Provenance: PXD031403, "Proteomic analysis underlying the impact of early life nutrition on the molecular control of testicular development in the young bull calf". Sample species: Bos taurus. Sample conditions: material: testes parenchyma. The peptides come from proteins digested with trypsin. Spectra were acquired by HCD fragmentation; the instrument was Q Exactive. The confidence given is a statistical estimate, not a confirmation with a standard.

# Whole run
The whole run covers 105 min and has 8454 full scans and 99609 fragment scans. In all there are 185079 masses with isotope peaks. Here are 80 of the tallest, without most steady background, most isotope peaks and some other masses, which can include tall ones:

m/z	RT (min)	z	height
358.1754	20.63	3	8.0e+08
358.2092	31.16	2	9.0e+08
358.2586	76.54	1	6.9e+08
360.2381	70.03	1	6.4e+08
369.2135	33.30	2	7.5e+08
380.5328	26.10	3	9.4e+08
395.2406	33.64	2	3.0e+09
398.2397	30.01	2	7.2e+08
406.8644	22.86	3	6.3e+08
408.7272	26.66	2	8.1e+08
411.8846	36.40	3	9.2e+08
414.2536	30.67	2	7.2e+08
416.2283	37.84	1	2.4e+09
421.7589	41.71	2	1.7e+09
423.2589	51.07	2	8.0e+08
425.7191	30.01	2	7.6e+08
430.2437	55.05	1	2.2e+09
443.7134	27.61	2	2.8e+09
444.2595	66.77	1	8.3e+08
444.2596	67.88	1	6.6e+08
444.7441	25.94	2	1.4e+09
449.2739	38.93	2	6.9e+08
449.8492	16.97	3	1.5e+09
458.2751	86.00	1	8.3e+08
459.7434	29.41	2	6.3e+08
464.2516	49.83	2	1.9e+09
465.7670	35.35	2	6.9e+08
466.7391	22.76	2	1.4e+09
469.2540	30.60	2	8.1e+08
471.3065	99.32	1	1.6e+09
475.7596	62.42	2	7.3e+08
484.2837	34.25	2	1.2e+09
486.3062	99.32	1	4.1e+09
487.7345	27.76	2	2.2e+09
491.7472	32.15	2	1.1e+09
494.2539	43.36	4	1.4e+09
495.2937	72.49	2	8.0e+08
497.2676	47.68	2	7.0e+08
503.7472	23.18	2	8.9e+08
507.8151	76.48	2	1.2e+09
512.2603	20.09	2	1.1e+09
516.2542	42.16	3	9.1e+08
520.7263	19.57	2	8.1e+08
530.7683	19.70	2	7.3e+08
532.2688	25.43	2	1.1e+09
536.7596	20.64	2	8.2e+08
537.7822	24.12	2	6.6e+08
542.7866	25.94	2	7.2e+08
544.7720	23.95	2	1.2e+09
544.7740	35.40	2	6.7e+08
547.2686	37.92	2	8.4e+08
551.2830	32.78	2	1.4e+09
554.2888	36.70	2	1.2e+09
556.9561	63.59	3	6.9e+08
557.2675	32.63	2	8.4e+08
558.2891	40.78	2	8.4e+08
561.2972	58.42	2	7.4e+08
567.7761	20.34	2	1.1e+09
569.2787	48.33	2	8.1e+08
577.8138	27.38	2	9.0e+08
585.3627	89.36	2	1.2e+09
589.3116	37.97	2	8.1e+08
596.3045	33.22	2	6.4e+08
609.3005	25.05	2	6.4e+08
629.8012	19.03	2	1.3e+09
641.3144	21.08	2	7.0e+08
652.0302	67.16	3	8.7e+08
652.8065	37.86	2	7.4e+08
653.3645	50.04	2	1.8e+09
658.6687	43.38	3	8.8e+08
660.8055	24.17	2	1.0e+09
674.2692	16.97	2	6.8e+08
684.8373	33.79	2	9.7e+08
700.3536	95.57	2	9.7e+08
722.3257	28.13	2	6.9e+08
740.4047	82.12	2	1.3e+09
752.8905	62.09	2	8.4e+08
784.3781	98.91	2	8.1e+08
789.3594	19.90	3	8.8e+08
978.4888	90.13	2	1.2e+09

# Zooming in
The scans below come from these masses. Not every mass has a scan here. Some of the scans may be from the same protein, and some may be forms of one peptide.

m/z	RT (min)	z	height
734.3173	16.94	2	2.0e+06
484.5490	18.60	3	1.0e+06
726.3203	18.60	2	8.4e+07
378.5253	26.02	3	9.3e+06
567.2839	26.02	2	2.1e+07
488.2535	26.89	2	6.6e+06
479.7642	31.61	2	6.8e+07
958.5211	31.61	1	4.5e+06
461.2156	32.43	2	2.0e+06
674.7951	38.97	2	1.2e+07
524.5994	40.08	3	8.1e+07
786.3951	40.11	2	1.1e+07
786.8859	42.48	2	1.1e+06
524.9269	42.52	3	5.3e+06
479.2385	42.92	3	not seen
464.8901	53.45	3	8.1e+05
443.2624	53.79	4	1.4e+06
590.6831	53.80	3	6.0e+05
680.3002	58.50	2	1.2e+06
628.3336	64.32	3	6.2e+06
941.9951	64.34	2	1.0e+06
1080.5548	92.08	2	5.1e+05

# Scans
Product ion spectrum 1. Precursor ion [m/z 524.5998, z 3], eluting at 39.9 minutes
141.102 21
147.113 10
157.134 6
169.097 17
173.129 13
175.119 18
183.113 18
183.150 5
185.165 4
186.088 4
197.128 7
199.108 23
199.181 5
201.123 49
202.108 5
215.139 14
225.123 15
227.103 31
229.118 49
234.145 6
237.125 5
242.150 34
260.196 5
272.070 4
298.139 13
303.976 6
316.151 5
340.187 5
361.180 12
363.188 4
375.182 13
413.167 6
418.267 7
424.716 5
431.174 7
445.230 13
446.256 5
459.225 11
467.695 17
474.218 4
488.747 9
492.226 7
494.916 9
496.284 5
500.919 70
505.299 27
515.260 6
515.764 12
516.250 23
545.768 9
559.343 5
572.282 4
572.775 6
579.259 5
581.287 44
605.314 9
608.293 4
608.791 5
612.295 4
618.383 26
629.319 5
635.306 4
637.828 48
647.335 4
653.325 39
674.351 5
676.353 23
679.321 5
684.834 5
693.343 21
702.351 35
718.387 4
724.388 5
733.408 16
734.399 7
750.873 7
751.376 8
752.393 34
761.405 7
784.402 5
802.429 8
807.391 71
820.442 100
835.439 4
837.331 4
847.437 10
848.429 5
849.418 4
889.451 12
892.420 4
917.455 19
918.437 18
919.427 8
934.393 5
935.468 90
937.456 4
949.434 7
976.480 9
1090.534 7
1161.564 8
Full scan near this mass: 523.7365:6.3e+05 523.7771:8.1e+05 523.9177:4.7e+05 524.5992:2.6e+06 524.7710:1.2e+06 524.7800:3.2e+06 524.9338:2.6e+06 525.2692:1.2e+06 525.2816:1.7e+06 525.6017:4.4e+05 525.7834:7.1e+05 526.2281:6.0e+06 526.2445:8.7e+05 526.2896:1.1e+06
First choice: APEIANSHVEYSVR (very high)
Source protein: Haptoglobin (HP, Q2TBU0)
Identified fragments: {"141.102": "a2", "169.097": "b2", "175.119": "y1", "298.139": "b3", "340.187": "internal PEI", "445.230": "y7^2+", "488.747": "y8^2+", "500.919": "y13^3+", "545.768": "y9^2+", "572.282": "y10-H2O^2+", "572.775": "y10-NH3^2+", "581.287": "y10^2+", "612.295": "internal PEIANS", "629.319": "y11-NH3^2+", "637.828": "y11^2+", "653.325": "y5", "693.343": "y12-H2O^2+", "702.351": "y12^2+", "750.873": "y13^2+", "751.376": "y13^2+ isotope", "752.393": "y6", "889.451": "y7", "976.480": "y8", "1090.534": "y9", "1161.564": "y10"}

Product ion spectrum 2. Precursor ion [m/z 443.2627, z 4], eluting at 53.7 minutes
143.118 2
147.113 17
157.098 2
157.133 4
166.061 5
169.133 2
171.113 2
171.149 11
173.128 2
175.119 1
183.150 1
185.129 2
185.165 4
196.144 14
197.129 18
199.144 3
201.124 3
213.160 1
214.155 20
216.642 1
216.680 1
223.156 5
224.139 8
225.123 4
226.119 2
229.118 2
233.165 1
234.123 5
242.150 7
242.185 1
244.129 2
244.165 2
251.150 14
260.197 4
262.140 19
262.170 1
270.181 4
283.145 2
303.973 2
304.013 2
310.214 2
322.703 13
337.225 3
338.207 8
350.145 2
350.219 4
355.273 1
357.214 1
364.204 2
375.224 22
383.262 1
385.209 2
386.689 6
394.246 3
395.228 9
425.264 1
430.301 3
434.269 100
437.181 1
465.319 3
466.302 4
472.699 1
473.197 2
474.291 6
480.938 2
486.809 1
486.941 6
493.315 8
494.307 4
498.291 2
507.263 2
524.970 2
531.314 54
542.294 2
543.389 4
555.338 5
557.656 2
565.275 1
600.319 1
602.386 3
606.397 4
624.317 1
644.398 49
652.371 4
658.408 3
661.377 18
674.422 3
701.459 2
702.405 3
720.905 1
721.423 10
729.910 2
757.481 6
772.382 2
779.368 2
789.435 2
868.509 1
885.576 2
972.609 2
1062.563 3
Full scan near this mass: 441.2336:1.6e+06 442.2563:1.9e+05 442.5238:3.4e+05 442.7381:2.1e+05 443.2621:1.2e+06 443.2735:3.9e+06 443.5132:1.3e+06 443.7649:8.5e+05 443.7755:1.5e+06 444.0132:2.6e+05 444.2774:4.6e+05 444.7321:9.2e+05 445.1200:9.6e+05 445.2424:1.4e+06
First choice: VVLHPDHSKVDIGLIK (very high)
Source protein: Haptoglobin (HP, Q2TBU0)
Identified fragments: {"147.113": "y1", "171.149": "a2", "199.144": "b2", "242.185": "y2-H2O", "260.197": "y2", "355.273": "y3-H2O", "430.301": "y4", "486.809": "y9^2+", "486.941": "y13^3+", "543.389": "y5", "555.338": "y10^2+", "557.656": "y15^3+", "652.371": "y12-H2O^2+", "658.408": "y6", "720.905": "y13-H2O^2+", "729.910": "y13^2+", "757.481": "y7", "885.576": "y8", "972.609": "y9"}
Probable second peptide in the scan: QILGVIDK/2 at m/z 443.27, with b2 242.150, y2 262.140, y3 375.224, y4 474.291, y5 531.314, y6 644.398

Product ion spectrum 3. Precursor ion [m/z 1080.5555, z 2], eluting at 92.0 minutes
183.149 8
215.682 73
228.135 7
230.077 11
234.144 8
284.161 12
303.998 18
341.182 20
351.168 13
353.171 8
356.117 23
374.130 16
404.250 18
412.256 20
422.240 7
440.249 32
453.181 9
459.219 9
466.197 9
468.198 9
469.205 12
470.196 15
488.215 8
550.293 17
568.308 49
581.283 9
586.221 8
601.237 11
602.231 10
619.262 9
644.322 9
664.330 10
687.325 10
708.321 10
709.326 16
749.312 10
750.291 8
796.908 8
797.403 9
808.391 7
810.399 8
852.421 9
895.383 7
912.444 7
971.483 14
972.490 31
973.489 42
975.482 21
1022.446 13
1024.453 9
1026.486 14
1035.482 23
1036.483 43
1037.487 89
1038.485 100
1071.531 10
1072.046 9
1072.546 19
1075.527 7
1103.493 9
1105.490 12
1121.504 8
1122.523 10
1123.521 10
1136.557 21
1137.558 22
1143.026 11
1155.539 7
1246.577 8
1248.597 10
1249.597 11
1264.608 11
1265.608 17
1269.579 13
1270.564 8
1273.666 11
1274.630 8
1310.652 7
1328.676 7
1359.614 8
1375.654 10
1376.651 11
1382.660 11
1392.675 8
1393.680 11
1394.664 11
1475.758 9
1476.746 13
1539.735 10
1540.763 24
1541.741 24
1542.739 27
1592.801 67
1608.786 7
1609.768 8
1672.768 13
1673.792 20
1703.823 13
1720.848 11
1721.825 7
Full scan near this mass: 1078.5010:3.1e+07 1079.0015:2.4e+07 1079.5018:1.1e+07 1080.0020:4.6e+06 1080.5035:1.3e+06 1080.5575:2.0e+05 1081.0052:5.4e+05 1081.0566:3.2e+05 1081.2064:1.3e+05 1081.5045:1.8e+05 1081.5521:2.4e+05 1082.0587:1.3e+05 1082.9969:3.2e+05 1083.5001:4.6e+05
First choice: none found

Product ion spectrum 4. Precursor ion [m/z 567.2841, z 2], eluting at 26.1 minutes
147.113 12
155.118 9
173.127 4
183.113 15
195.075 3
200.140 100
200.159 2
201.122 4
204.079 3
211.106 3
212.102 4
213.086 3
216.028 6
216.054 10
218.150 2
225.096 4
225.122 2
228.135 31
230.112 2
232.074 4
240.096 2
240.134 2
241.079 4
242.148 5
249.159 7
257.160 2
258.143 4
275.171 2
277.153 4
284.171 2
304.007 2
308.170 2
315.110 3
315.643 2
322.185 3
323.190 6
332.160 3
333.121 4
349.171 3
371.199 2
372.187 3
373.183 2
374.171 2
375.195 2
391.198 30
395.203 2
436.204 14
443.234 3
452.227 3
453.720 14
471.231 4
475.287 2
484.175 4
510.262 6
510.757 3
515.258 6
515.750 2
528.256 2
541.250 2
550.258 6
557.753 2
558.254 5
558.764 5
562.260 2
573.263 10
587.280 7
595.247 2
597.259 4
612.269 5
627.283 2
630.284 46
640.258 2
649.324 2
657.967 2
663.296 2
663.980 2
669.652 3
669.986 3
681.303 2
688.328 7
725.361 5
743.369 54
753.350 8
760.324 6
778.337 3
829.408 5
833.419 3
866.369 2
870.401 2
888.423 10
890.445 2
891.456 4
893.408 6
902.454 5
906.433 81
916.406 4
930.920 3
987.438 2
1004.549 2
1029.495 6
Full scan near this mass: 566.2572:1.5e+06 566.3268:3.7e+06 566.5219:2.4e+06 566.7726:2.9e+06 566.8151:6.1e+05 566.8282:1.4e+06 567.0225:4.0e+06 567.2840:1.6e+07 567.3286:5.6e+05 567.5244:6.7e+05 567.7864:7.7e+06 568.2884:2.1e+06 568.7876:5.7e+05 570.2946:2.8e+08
First choice: NLYLGHSSDK (very high)
Source protein: Haptoglobin (HP, Q2TBU0)
Identified fragments: {"147.113": "y1", "200.140": "a2", "211.106": "b2-NH3", "225.096": "internal HS", "228.135": "b2", "249.159": "internal LY-CO", "277.153": "internal LY", "308.170": "internal LGH", "315.643": "y6^2+", "349.171": "y3", "372.187": "y7^2+", "373.183": "b3-H2O", "374.171": "b3-NH3", "391.198": "b3", "395.203": "internal LGHS", "436.204": "y4", "453.720": "y8^2+", "510.262": "y9^2+", "573.263": "y5", "612.269": "y6-H2O", "630.284": "y6", "725.361": "y7-H2O", "743.369": "y7", "888.423": "y8-H2O", "906.433": "y8"}

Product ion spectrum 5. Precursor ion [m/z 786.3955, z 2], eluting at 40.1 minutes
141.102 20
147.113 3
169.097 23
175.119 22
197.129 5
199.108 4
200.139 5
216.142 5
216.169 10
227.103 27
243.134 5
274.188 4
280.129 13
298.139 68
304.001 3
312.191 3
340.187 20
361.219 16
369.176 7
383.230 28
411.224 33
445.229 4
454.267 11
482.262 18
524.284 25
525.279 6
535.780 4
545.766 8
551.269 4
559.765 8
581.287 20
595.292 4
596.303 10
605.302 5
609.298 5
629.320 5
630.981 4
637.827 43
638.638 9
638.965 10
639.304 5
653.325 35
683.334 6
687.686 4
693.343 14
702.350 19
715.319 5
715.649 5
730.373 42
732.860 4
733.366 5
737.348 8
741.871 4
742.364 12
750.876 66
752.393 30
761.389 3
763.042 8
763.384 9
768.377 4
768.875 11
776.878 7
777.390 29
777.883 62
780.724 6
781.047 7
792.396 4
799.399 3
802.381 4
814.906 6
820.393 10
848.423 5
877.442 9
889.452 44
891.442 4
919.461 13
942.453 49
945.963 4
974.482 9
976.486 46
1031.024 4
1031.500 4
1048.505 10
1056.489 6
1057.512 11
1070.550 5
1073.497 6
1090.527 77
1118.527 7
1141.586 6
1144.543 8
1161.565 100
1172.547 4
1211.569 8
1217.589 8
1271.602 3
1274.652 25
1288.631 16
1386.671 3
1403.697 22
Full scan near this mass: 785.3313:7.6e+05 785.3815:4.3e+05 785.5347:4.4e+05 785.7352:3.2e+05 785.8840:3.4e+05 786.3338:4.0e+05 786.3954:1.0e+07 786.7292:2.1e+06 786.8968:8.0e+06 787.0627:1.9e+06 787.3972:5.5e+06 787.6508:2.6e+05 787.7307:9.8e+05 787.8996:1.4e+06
The same neutral mass as scan 1, in a different charge state and at about the same time. Recurring here: that scan's y8, y9, y9^2+, y10, y10^2+, y11^2+, y12^2+ and y13^2+.
First choice: APEIANSHVEYSVR (very high)
Source protein: Haptoglobin (HP, Q2TBU0)
Identified fragments: {"141.102": "a2", "169.097": "b2", "175.119": "y1", "199.108": "internal PE-CO", "227.103": "internal PE", "243.134": "internal EI", "274.188": "y2", "280.129": "b3-H2O", "298.139": "b3", "340.187": "internal PEI", "361.219": "y3", "383.230": "a4", "411.224": "b4", "445.229": "y7^2+", "454.267": "a5", "482.262": "b5", "524.284": "y4", "545.766": "y9^2+", "581.287": "y10^2+", "596.303": "b6", "629.320": "y11-NH3^2+", "637.827": "y11^2+", "653.325": "y5", "683.334": "b7", "693.343": "y12-H2O^2+", "702.350": "y12^2+", "741.871": "y13-H2O^2+", "742.364": "y13-NH3^2+", "750.876": "y13^2+", "752.393": "y6", "777.390": "precursor-H2O^2+", "777.883": "precursor-NH3^2+", "792.396": "a8", "802.381": "b8-H2O", "820.393": "b8", "889.452": "y7", "919.461": "b9", "976.486": "y8", "1048.505": "b10", "1073.497": "y9-NH3", "1090.527": "y9", "1144.543": "y10-NH3", "1161.565": "y10", "1211.569": "b11", "1274.652": "y11", "1386.671": "y12-NH3", "1403.697": "y12"}

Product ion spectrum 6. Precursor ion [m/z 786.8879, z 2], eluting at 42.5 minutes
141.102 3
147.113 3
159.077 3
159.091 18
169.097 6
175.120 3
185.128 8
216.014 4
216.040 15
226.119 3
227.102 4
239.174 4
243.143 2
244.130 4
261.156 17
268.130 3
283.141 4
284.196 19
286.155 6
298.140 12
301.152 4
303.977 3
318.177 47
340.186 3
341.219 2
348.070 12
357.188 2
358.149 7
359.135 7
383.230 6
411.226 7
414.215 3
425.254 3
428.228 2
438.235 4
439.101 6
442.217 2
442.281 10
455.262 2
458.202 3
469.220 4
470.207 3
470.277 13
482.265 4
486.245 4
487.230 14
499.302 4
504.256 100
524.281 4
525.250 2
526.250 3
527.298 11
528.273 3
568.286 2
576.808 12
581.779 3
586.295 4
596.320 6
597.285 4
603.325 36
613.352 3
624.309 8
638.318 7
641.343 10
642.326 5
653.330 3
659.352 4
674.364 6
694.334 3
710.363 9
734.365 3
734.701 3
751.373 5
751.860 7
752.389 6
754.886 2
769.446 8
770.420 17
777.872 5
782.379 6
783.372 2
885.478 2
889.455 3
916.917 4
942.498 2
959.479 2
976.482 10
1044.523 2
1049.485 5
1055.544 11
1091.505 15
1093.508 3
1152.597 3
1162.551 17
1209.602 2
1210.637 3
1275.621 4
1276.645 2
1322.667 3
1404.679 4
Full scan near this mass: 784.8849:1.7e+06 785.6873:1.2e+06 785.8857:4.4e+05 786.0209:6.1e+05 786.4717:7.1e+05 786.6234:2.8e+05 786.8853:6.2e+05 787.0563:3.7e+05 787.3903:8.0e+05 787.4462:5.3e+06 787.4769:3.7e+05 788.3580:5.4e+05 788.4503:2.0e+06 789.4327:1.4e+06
Relative to scan 1, the neutral mass is about 0.98 Da heavier. The peaks in common include scan 1's b2, b3, y1, y5, y6, y7 and y8. Shifted by that mass, divided by the ion's charge: that scan's y9 to 1091.505, y10 to 1162.551, y10^2+ to 581.779, y11^2+ to 638.318, y13^2+ to 751.373.
First choice: APEIAN(deam)SHVEYSVR (very high)
Source protein: Haptoglobin (HP, Q2TBU0)
Identified fragments: {"141.102": "a2", "169.097": "b2", "175.120": "y1", "298.140": "b3", "383.230": "a4", "411.226": "b4", "482.265": "b5", "524.281": "y4", "525.250": "b10^2+", "581.779": "y10^2+", "597.285": "b6", "638.318": "y11^2+", "653.330": "y5", "694.334": "y12-NH3^2+", "751.373": "y13^2+", "752.389": "y6", "777.872": "precursor-H2O^2+", "889.455": "y7", "976.482": "y8", "1049.485": "b10", "1091.505": "y9", "1162.551": "y10", "1275.621": "y11", "1404.679": "y12"}

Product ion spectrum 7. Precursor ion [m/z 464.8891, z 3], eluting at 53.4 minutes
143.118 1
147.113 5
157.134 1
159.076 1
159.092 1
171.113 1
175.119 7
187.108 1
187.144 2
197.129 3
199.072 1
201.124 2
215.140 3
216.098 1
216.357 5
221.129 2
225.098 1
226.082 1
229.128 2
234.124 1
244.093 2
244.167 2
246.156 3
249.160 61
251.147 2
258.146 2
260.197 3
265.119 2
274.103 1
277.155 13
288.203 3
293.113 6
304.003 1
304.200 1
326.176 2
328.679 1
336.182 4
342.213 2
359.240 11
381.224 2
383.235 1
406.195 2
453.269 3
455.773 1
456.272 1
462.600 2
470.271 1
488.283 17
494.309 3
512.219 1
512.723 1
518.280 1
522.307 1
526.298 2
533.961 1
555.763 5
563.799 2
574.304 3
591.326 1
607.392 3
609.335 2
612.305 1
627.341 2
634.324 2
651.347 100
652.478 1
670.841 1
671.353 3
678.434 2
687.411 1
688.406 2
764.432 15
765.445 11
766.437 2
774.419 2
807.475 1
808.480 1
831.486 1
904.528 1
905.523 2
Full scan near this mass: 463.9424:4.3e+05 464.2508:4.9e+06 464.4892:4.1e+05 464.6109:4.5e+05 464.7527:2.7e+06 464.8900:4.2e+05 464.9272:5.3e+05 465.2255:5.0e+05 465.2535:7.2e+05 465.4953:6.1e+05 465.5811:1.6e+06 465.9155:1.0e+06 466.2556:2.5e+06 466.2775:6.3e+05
First choice: NENFNFTEHLK (high)
Source protein: Haptoglobin (HP, Q2TBU0)
Identified fragments: {"147.113": "y1", "216.098": "a2", "226.082": "b2-H2O", "244.093": "b2", "260.197": "y2", "526.298": "y4", "609.335": "y5-H2O", "627.341": "y5", "774.419": "y6"}
Probable second peptide in the scan: YLYEIAR/2 at m/z 464.25, with y1 175.119, y2 246.156, b2 277.155, y3 359.240, y4 488.283, y5 651.347, y6 764.432

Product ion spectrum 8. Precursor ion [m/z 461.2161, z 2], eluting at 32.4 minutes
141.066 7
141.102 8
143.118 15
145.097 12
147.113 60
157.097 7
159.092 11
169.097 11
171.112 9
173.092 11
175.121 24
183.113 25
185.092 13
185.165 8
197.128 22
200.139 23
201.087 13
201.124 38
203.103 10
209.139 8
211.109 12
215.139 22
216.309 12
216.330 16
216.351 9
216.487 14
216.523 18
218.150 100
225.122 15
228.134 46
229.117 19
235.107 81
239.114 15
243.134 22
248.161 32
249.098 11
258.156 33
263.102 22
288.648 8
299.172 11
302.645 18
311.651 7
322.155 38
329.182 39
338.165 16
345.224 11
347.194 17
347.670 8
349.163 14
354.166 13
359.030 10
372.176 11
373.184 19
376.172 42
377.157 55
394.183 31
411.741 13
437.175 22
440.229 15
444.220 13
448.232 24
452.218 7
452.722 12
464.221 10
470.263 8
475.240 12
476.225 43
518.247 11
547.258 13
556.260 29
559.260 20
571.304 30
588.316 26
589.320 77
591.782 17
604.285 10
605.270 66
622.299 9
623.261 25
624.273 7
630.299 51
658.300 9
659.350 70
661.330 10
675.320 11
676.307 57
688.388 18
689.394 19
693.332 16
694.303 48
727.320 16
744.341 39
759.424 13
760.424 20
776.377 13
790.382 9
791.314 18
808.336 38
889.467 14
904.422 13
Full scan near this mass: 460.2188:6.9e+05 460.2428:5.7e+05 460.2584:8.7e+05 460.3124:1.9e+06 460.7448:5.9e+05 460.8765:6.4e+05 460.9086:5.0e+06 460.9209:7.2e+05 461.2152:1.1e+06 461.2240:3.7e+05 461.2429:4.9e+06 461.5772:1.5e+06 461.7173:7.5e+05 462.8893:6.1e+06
First choice: INAWDM(ox)R (high)
Source protein: Thimet oligopeptidase (THOP1, Q1JPJ8)
Identified fragments: {"159.092": "Imm-W", "175.121": "y1", "200.139": "a2", "211.109": "b2-NH3", "228.134": "b2", "258.156": "y2-CH4SO", "299.172": "b3", "322.155": "y2", "373.184": "y3-CH4SO", "437.175": "y3", "452.218": "precursor-H2O^2+", "559.260": "y4-CH4SO", "623.261": "y4", "630.299": "y5-CH4SO", "694.303": "y5", "744.341": "y6-CH4SO", "791.314": "y6-NH3", "808.336": "y6"}
Probable second peptide in the scan: QQHVEAVELEAK/3 at m/z 460.91, with y1 147.113, y2 218.150, y3 347.194, b3 394.183, y5 589.320, b5 622.299, y6 688.388, b6 693.332, y7 759.424

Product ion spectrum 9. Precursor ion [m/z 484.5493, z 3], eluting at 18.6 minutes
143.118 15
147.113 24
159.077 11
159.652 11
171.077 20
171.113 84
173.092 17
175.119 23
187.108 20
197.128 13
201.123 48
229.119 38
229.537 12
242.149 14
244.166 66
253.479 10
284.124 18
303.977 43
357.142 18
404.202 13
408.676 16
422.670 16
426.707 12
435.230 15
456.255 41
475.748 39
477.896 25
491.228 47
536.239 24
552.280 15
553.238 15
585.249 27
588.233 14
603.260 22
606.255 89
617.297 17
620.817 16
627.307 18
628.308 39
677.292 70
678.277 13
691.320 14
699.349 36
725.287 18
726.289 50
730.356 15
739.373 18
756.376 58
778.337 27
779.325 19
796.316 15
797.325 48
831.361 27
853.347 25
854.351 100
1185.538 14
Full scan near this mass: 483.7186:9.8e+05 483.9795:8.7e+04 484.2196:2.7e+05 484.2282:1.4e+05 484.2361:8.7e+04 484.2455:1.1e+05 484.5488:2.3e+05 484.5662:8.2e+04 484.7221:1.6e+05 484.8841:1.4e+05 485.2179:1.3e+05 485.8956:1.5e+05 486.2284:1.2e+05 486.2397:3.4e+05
First choice: VETGSEATADSC(cam)PK (very high)
Source protein: Haptoglobin (HP, Q2TBU0)
Identified fragments: {"147.113": "y1", "201.123": "a2", "229.119": "b2", "244.166": "y2", "491.228": "y4", "585.249": "b6-H2O", "603.260": "b6", "606.255": "y5", "677.292": "y6", "778.337": "y7", "831.361": "y8-H2O"}

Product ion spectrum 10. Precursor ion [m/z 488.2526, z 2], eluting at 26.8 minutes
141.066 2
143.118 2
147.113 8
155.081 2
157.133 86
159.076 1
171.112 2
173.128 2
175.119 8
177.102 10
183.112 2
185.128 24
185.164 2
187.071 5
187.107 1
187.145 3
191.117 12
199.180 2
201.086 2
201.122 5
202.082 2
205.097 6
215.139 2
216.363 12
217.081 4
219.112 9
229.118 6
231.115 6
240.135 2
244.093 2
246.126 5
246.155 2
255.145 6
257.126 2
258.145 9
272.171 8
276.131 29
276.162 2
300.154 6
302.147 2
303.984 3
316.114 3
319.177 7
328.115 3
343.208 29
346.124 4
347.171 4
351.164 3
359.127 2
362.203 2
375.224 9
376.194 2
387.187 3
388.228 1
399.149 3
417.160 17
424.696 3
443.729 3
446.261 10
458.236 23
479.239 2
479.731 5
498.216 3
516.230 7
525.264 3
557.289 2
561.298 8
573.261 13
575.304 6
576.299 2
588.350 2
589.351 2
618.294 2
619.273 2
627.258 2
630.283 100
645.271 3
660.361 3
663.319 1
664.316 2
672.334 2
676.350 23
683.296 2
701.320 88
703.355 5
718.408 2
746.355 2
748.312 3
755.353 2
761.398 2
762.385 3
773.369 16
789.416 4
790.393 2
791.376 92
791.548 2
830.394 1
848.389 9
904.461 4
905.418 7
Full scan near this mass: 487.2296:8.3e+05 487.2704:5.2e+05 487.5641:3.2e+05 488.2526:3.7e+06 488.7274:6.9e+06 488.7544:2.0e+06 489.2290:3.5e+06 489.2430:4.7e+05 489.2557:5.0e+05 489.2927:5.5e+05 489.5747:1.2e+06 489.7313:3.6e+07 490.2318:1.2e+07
First choice: ALDTEAVEK (very high)
Source protein: Negative elongation factor complex member A (NELFA, A6QQS5)
Identified fragments: {"147.113": "y1", "157.133": "a2", "185.128": "b2", "258.145": "y2-H2O", "300.154": "b3", "328.115": "internal DTE-H2O", "346.124": "internal DTE", "375.224": "y3", "387.187": "y7-H2O^2+", "417.160": "internal DTEA", "443.729": "y8-H2O^2+", "446.261": "y4", "557.289": "y5-H2O", "575.304": "y5", "676.350": "y6", "773.369": "y7-H2O", "791.376": "y7", "904.461": "y8"}

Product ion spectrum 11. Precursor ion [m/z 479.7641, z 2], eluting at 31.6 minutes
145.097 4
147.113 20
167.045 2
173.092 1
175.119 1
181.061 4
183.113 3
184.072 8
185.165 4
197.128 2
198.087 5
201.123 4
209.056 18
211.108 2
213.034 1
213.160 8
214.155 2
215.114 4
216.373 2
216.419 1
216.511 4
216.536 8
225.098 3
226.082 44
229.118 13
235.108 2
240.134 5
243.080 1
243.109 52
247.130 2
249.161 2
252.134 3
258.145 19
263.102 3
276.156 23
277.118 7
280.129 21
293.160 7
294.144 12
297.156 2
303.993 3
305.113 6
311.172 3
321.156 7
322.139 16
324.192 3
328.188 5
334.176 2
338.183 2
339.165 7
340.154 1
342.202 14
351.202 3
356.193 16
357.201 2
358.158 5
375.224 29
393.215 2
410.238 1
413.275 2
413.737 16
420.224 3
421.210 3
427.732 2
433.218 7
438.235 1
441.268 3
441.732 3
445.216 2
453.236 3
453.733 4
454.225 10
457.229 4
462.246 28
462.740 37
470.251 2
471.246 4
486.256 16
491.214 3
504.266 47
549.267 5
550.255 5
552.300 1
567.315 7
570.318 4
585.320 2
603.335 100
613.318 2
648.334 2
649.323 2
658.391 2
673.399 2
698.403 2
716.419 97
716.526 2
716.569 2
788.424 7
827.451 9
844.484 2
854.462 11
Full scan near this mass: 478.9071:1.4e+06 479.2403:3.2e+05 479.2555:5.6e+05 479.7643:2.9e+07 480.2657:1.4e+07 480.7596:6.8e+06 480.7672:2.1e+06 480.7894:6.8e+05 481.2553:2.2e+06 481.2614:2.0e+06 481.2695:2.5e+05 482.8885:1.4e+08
First choice: NQLVEVEK (very high)
Source protein: Haptoglobin (HP, Q2TBU0)
Identified fragments: {"147.113": "y1", "185.165": "internal LV-CO", "201.123": "internal VE-CO", "211.108": "internal VE-H2O", "213.160": "internal LV", "215.114": "a2", "225.098": "b2-H2O", "226.082": "b2-NH3", "229.118": "internal VE", "243.109": "b2", "258.145": "y2-H2O", "276.156": "y2", "324.192": "internal LVE-H2O", "328.188": "internal VEV", "338.183": "b3-H2O", "339.165": "b3-NH3", "342.202": "internal LVE", "356.193": "b3", "358.158": "internal EVE", "375.224": "y3", "413.737": "y7-H2O^2+", "438.235": "b4-NH3", "441.268": "internal LVEV", "457.229": "internal VEVE", "471.246": "precursor-NH3^2+", "486.256": "y4-H2O", "504.266": "y4", "585.320": "y5-H2O", "603.335": "y5", "698.403": "y6-H2O", "716.419": "y6", "827.451": "y7-NH3", "844.484": "y7"}

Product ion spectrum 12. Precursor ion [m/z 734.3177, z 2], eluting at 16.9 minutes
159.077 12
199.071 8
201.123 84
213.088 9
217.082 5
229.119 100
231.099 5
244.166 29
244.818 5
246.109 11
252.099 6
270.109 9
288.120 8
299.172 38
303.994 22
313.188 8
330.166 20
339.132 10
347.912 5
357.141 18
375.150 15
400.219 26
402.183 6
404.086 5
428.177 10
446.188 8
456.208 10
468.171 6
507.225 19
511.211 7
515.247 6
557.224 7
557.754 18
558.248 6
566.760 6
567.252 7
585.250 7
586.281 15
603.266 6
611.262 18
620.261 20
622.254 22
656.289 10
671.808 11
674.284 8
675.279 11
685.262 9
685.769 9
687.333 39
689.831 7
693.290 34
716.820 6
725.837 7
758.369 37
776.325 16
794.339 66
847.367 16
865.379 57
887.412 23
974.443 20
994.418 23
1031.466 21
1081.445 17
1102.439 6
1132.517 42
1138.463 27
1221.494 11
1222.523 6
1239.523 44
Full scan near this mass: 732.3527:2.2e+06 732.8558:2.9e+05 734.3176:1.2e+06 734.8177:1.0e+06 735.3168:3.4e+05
First choice: VETGSEATADSC(cam)P(ox)K (low)
Source protein: Haptoglobin (HP, Q2TBU0), if the peptide is right
Identified fragments: {"159.077": "internal TG", "199.071": "internal SE-H2O", "201.123": "a2", "213.088": "internal ET-H2O", "217.082": "internal SE", "229.119": "b2", "231.099": "internal ET", "246.109": "internal TGS", "270.109": "internal ETG-H2O", "288.120": "internal ETG", "330.166": "b3", "375.150": "internal ETGS", "402.183": "y3-H2O", "456.208": "b5-H2O", "507.225": "y4", "585.250": "b6-H2O", "603.266": "b6", "611.262": "y12-H2O^2+", "620.261": "y12^2+", "622.254": "y5", "656.289": "b7-H2O", "675.279": "y6-H2O", "693.290": "y6", "776.325": "y7-H2O", "794.339": "y7", "847.367": "y8-H2O", "865.379": "y8", "994.418": "y9", "1081.445": "y10", "1138.463": "y11", "1221.494": "y12-H2O", "1239.523": "y12"}

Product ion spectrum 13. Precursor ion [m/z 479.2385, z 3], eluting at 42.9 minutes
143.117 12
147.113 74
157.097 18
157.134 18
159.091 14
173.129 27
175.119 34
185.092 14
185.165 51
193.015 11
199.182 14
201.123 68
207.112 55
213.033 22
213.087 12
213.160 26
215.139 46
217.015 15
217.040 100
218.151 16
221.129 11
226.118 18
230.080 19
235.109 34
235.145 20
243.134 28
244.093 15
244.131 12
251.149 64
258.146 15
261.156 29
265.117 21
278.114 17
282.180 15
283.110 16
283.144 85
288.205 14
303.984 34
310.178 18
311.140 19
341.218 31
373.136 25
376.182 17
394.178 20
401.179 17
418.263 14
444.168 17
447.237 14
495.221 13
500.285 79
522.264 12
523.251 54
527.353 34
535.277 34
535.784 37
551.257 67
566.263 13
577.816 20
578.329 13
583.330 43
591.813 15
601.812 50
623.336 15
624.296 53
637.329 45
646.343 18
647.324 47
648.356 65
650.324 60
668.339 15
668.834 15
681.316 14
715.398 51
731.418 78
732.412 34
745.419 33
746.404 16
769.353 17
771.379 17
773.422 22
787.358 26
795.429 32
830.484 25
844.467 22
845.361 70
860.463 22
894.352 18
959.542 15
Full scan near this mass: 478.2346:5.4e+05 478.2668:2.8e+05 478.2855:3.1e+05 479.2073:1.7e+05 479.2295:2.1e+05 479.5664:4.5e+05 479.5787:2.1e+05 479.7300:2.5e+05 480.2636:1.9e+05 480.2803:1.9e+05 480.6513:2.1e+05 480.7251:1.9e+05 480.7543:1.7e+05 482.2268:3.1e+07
First choice: LHAGNGVYTFN(deam)NK (moderate); else LHAGNGVYTFNN(deam)K (very low); else LHAGN(deam)GVYTFNNK (very low)
Same sequence; the site is what is uncertain.
Source protein: Haptoglobin (HP, Q2TBU0)
Identified fragments, assuming the first: {"147.113": "y1", "244.131": "y2-NH3", "251.149": "b2", "261.156": "y2", "376.182": "y3", "394.178": "y6^2+", "523.251": "y4", "624.296": "y5", "769.353": "y6-H2O", "787.358": "y6"}

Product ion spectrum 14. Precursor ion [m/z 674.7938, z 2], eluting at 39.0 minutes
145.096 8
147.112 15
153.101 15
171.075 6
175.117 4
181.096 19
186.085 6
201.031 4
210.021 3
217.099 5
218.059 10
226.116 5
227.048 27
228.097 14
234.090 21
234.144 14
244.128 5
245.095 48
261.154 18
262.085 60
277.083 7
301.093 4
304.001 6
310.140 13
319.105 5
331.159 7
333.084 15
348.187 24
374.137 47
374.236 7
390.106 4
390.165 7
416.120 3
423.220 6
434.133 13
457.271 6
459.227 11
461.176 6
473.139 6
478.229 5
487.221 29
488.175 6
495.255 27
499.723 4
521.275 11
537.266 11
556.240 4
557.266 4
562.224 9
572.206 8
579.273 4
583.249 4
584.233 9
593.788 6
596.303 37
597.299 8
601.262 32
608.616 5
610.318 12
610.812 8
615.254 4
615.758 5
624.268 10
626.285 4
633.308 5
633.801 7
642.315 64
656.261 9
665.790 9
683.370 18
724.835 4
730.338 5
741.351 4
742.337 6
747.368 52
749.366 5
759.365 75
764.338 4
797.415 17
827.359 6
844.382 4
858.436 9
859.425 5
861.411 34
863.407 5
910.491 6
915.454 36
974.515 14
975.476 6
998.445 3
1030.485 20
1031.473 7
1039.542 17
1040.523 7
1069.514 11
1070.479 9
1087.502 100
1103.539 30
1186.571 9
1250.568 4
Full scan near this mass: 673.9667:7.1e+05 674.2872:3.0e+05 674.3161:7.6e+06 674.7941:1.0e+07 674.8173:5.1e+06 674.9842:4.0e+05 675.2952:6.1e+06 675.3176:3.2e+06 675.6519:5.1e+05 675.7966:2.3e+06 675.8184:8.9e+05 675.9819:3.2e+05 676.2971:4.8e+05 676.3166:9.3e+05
First choice: TC(cam)GDGVYTFNSK (very high)
Source protein: Haptoglobin (HP, Q2TBU0)
Identified fragments: {"147.112": "y1", "234.090": "a2", "234.144": "y2", "262.085": "b2", "301.093": "b3-H2O", "319.105": "b3", "331.159": "y3-NH3", "333.084": "internal C(cam)GD", "348.187": "y3", "390.106": "internal C(cam)GDG", "416.120": "b4-H2O", "434.133": "b4", "473.139": "b5-H2O", "478.229": "y4-NH3", "495.255": "y4", "572.206": "b6-H2O", "579.273": "y5-NH3", "596.303": "y5", "615.758": "y11-NH3^2+", "624.268": "y11^2+", "665.790": "precursor-H2O^2+", "741.351": "y6-H2O", "742.337": "y6-NH3", "759.365": "y6", "858.436": "y7", "915.454": "y8", "1030.485": "y9", "1070.479": "y10-NH3", "1087.502": "y10"}

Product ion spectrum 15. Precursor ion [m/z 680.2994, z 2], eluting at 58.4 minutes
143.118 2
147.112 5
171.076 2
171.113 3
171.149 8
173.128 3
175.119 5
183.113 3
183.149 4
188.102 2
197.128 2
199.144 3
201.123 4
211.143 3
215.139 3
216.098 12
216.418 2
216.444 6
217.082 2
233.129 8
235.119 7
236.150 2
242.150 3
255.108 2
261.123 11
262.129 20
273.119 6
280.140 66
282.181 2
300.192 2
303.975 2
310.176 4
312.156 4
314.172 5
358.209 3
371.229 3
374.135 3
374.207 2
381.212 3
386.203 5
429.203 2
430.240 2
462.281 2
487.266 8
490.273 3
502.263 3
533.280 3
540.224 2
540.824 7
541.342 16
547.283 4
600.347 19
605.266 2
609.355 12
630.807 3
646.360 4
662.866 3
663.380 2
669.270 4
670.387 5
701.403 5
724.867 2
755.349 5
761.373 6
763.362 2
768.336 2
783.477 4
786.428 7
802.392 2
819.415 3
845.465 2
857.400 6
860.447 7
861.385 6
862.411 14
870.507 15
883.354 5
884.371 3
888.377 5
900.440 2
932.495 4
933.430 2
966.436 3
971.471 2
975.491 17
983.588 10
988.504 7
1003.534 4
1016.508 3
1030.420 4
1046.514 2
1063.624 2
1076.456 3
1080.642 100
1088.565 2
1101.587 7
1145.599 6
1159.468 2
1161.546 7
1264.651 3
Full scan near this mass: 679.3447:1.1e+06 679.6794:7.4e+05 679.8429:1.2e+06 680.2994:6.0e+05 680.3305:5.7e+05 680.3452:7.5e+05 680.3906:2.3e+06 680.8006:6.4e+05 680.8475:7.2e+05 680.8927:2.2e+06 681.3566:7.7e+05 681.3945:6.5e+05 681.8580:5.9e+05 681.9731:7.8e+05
First choice: LSEFDVEM(ox)SMR (low); else LSEFDVEMSM(ox)R (low)
Same sequence; the site is what is uncertain.
Source protein: Thimet oligopeptidase (THOP1, Q1JPJ8)
Identified fragments, assuming the first: {"173.128": "a2", "175.119": "y1", "183.113": "b2-H2O", "201.123": "b2", "312.156": "b3-H2O", "540.224": "y4", "605.266": "y5-CH4SO", "669.270": "y5", "768.336": "y6", "883.354": "y7", "966.436": "y8-CH4SO", "1030.420": "y8", "1159.468": "y9"}

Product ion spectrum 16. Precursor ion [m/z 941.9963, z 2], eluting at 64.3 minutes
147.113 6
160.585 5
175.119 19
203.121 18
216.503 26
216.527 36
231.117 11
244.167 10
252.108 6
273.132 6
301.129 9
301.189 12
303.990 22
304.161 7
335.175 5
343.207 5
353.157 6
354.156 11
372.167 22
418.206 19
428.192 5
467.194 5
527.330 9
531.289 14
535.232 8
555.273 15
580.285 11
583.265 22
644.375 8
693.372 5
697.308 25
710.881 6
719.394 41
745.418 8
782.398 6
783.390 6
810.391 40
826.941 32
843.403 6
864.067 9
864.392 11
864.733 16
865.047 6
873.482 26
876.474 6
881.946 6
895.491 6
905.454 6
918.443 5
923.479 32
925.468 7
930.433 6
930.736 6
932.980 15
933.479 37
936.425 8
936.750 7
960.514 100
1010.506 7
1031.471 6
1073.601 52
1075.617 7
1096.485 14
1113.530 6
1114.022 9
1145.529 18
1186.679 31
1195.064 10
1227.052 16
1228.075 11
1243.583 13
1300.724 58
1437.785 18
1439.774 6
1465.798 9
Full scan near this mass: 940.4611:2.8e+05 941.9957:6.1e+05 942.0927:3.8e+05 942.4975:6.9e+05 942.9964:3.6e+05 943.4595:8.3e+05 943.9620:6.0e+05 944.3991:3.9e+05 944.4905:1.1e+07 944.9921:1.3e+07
First choice: MVSQHNLISGATLINER (very high)
Source protein: Haptoglobin (HP, Q2TBU0)
Identified fragments: {"175.119": "y1", "203.121": "a2", "231.117": "b2", "252.108": "internal HN", "304.161": "y2", "353.157": "internal SQH", "418.206": "y3", "428.192": "b4-H2O", "531.289": "y4", "555.273": "a5", "583.265": "b5", "644.375": "y5", "697.308": "b6", "710.881": "y13-NH3^2+", "719.394": "y13^2+", "745.418": "y6", "782.398": "a7", "810.391": "b7", "826.941": "y15^2+", "873.482": "y8", "876.474": "y16^2+", "923.479": "b8", "932.980": "precursor-H2O^2+", "933.479": "precursor-NH3^2+", "960.514": "y9", "1010.506": "b9", "1073.601": "y10", "1186.679": "y11", "1300.724": "y12", "1437.785": "y13", "1465.798": "b14"}

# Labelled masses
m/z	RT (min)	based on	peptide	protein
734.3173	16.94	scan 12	VETGSEATADSC(cam)P(ox)K (only a guess)	HP, if the peptide is right
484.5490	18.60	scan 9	VETGSEATADSC(cam)PK	HP
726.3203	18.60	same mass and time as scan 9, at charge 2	VETGSEATADSC(cam)PK	HP
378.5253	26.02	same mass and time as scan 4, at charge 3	NLYLGHSSDK	HP
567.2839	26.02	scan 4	NLYLGHSSDK	HP
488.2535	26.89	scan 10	ALDTEAVEK	NELFA
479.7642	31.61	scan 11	NQLVEVEK	HP
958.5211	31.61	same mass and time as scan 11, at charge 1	NQLVEVEK	HP
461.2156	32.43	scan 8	INAWDM(ox)R	THOP1
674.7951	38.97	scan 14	TC(cam)GDGVYTFNSK	HP
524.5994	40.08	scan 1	APEIANSHVEYSVR	HP
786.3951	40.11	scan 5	APEIANSHVEYSVR	HP
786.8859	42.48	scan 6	APEIAN(deam)SHVEYSVR	HP
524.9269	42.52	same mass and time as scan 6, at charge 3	APEIAN(deam)SHVEYSVR	HP
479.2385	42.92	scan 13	LHAGNGVYTFN(deam)NK (site uncertain)	HP
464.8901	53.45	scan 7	NENFNFTEHLK	HP
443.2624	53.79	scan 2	VVLHPDHSKVDIGLIK	HP
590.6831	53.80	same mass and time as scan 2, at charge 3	VVLHPDHSKVDIGLIK	HP
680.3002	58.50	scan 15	LSEFDVEM(ox)SMR (site uncertain)	THOP1
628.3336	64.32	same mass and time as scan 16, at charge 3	MVSQHNLISGATLINER	HP
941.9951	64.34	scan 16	MVSQHNLISGATLINER	HP
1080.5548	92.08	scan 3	unknown	-

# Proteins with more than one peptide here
- Scans 1, 2, 4, 5, 6, 7, 9, 11, 13, 14 and 16: 9 peptides of Haptoglobin (HP, Q2TBU0). These scans cover residues 19-46, 55-67, 114-125, 174-190, 198-207, 223-246 and 282-292 of its 401 residues. Scan 12 may belong here too.
- Scans 8 and 15: 2 peptides of Thimet oligopeptidase (THOP1, Q1JPJ8). These scans cover residues 105-115 and 332-338 of its 687 residues.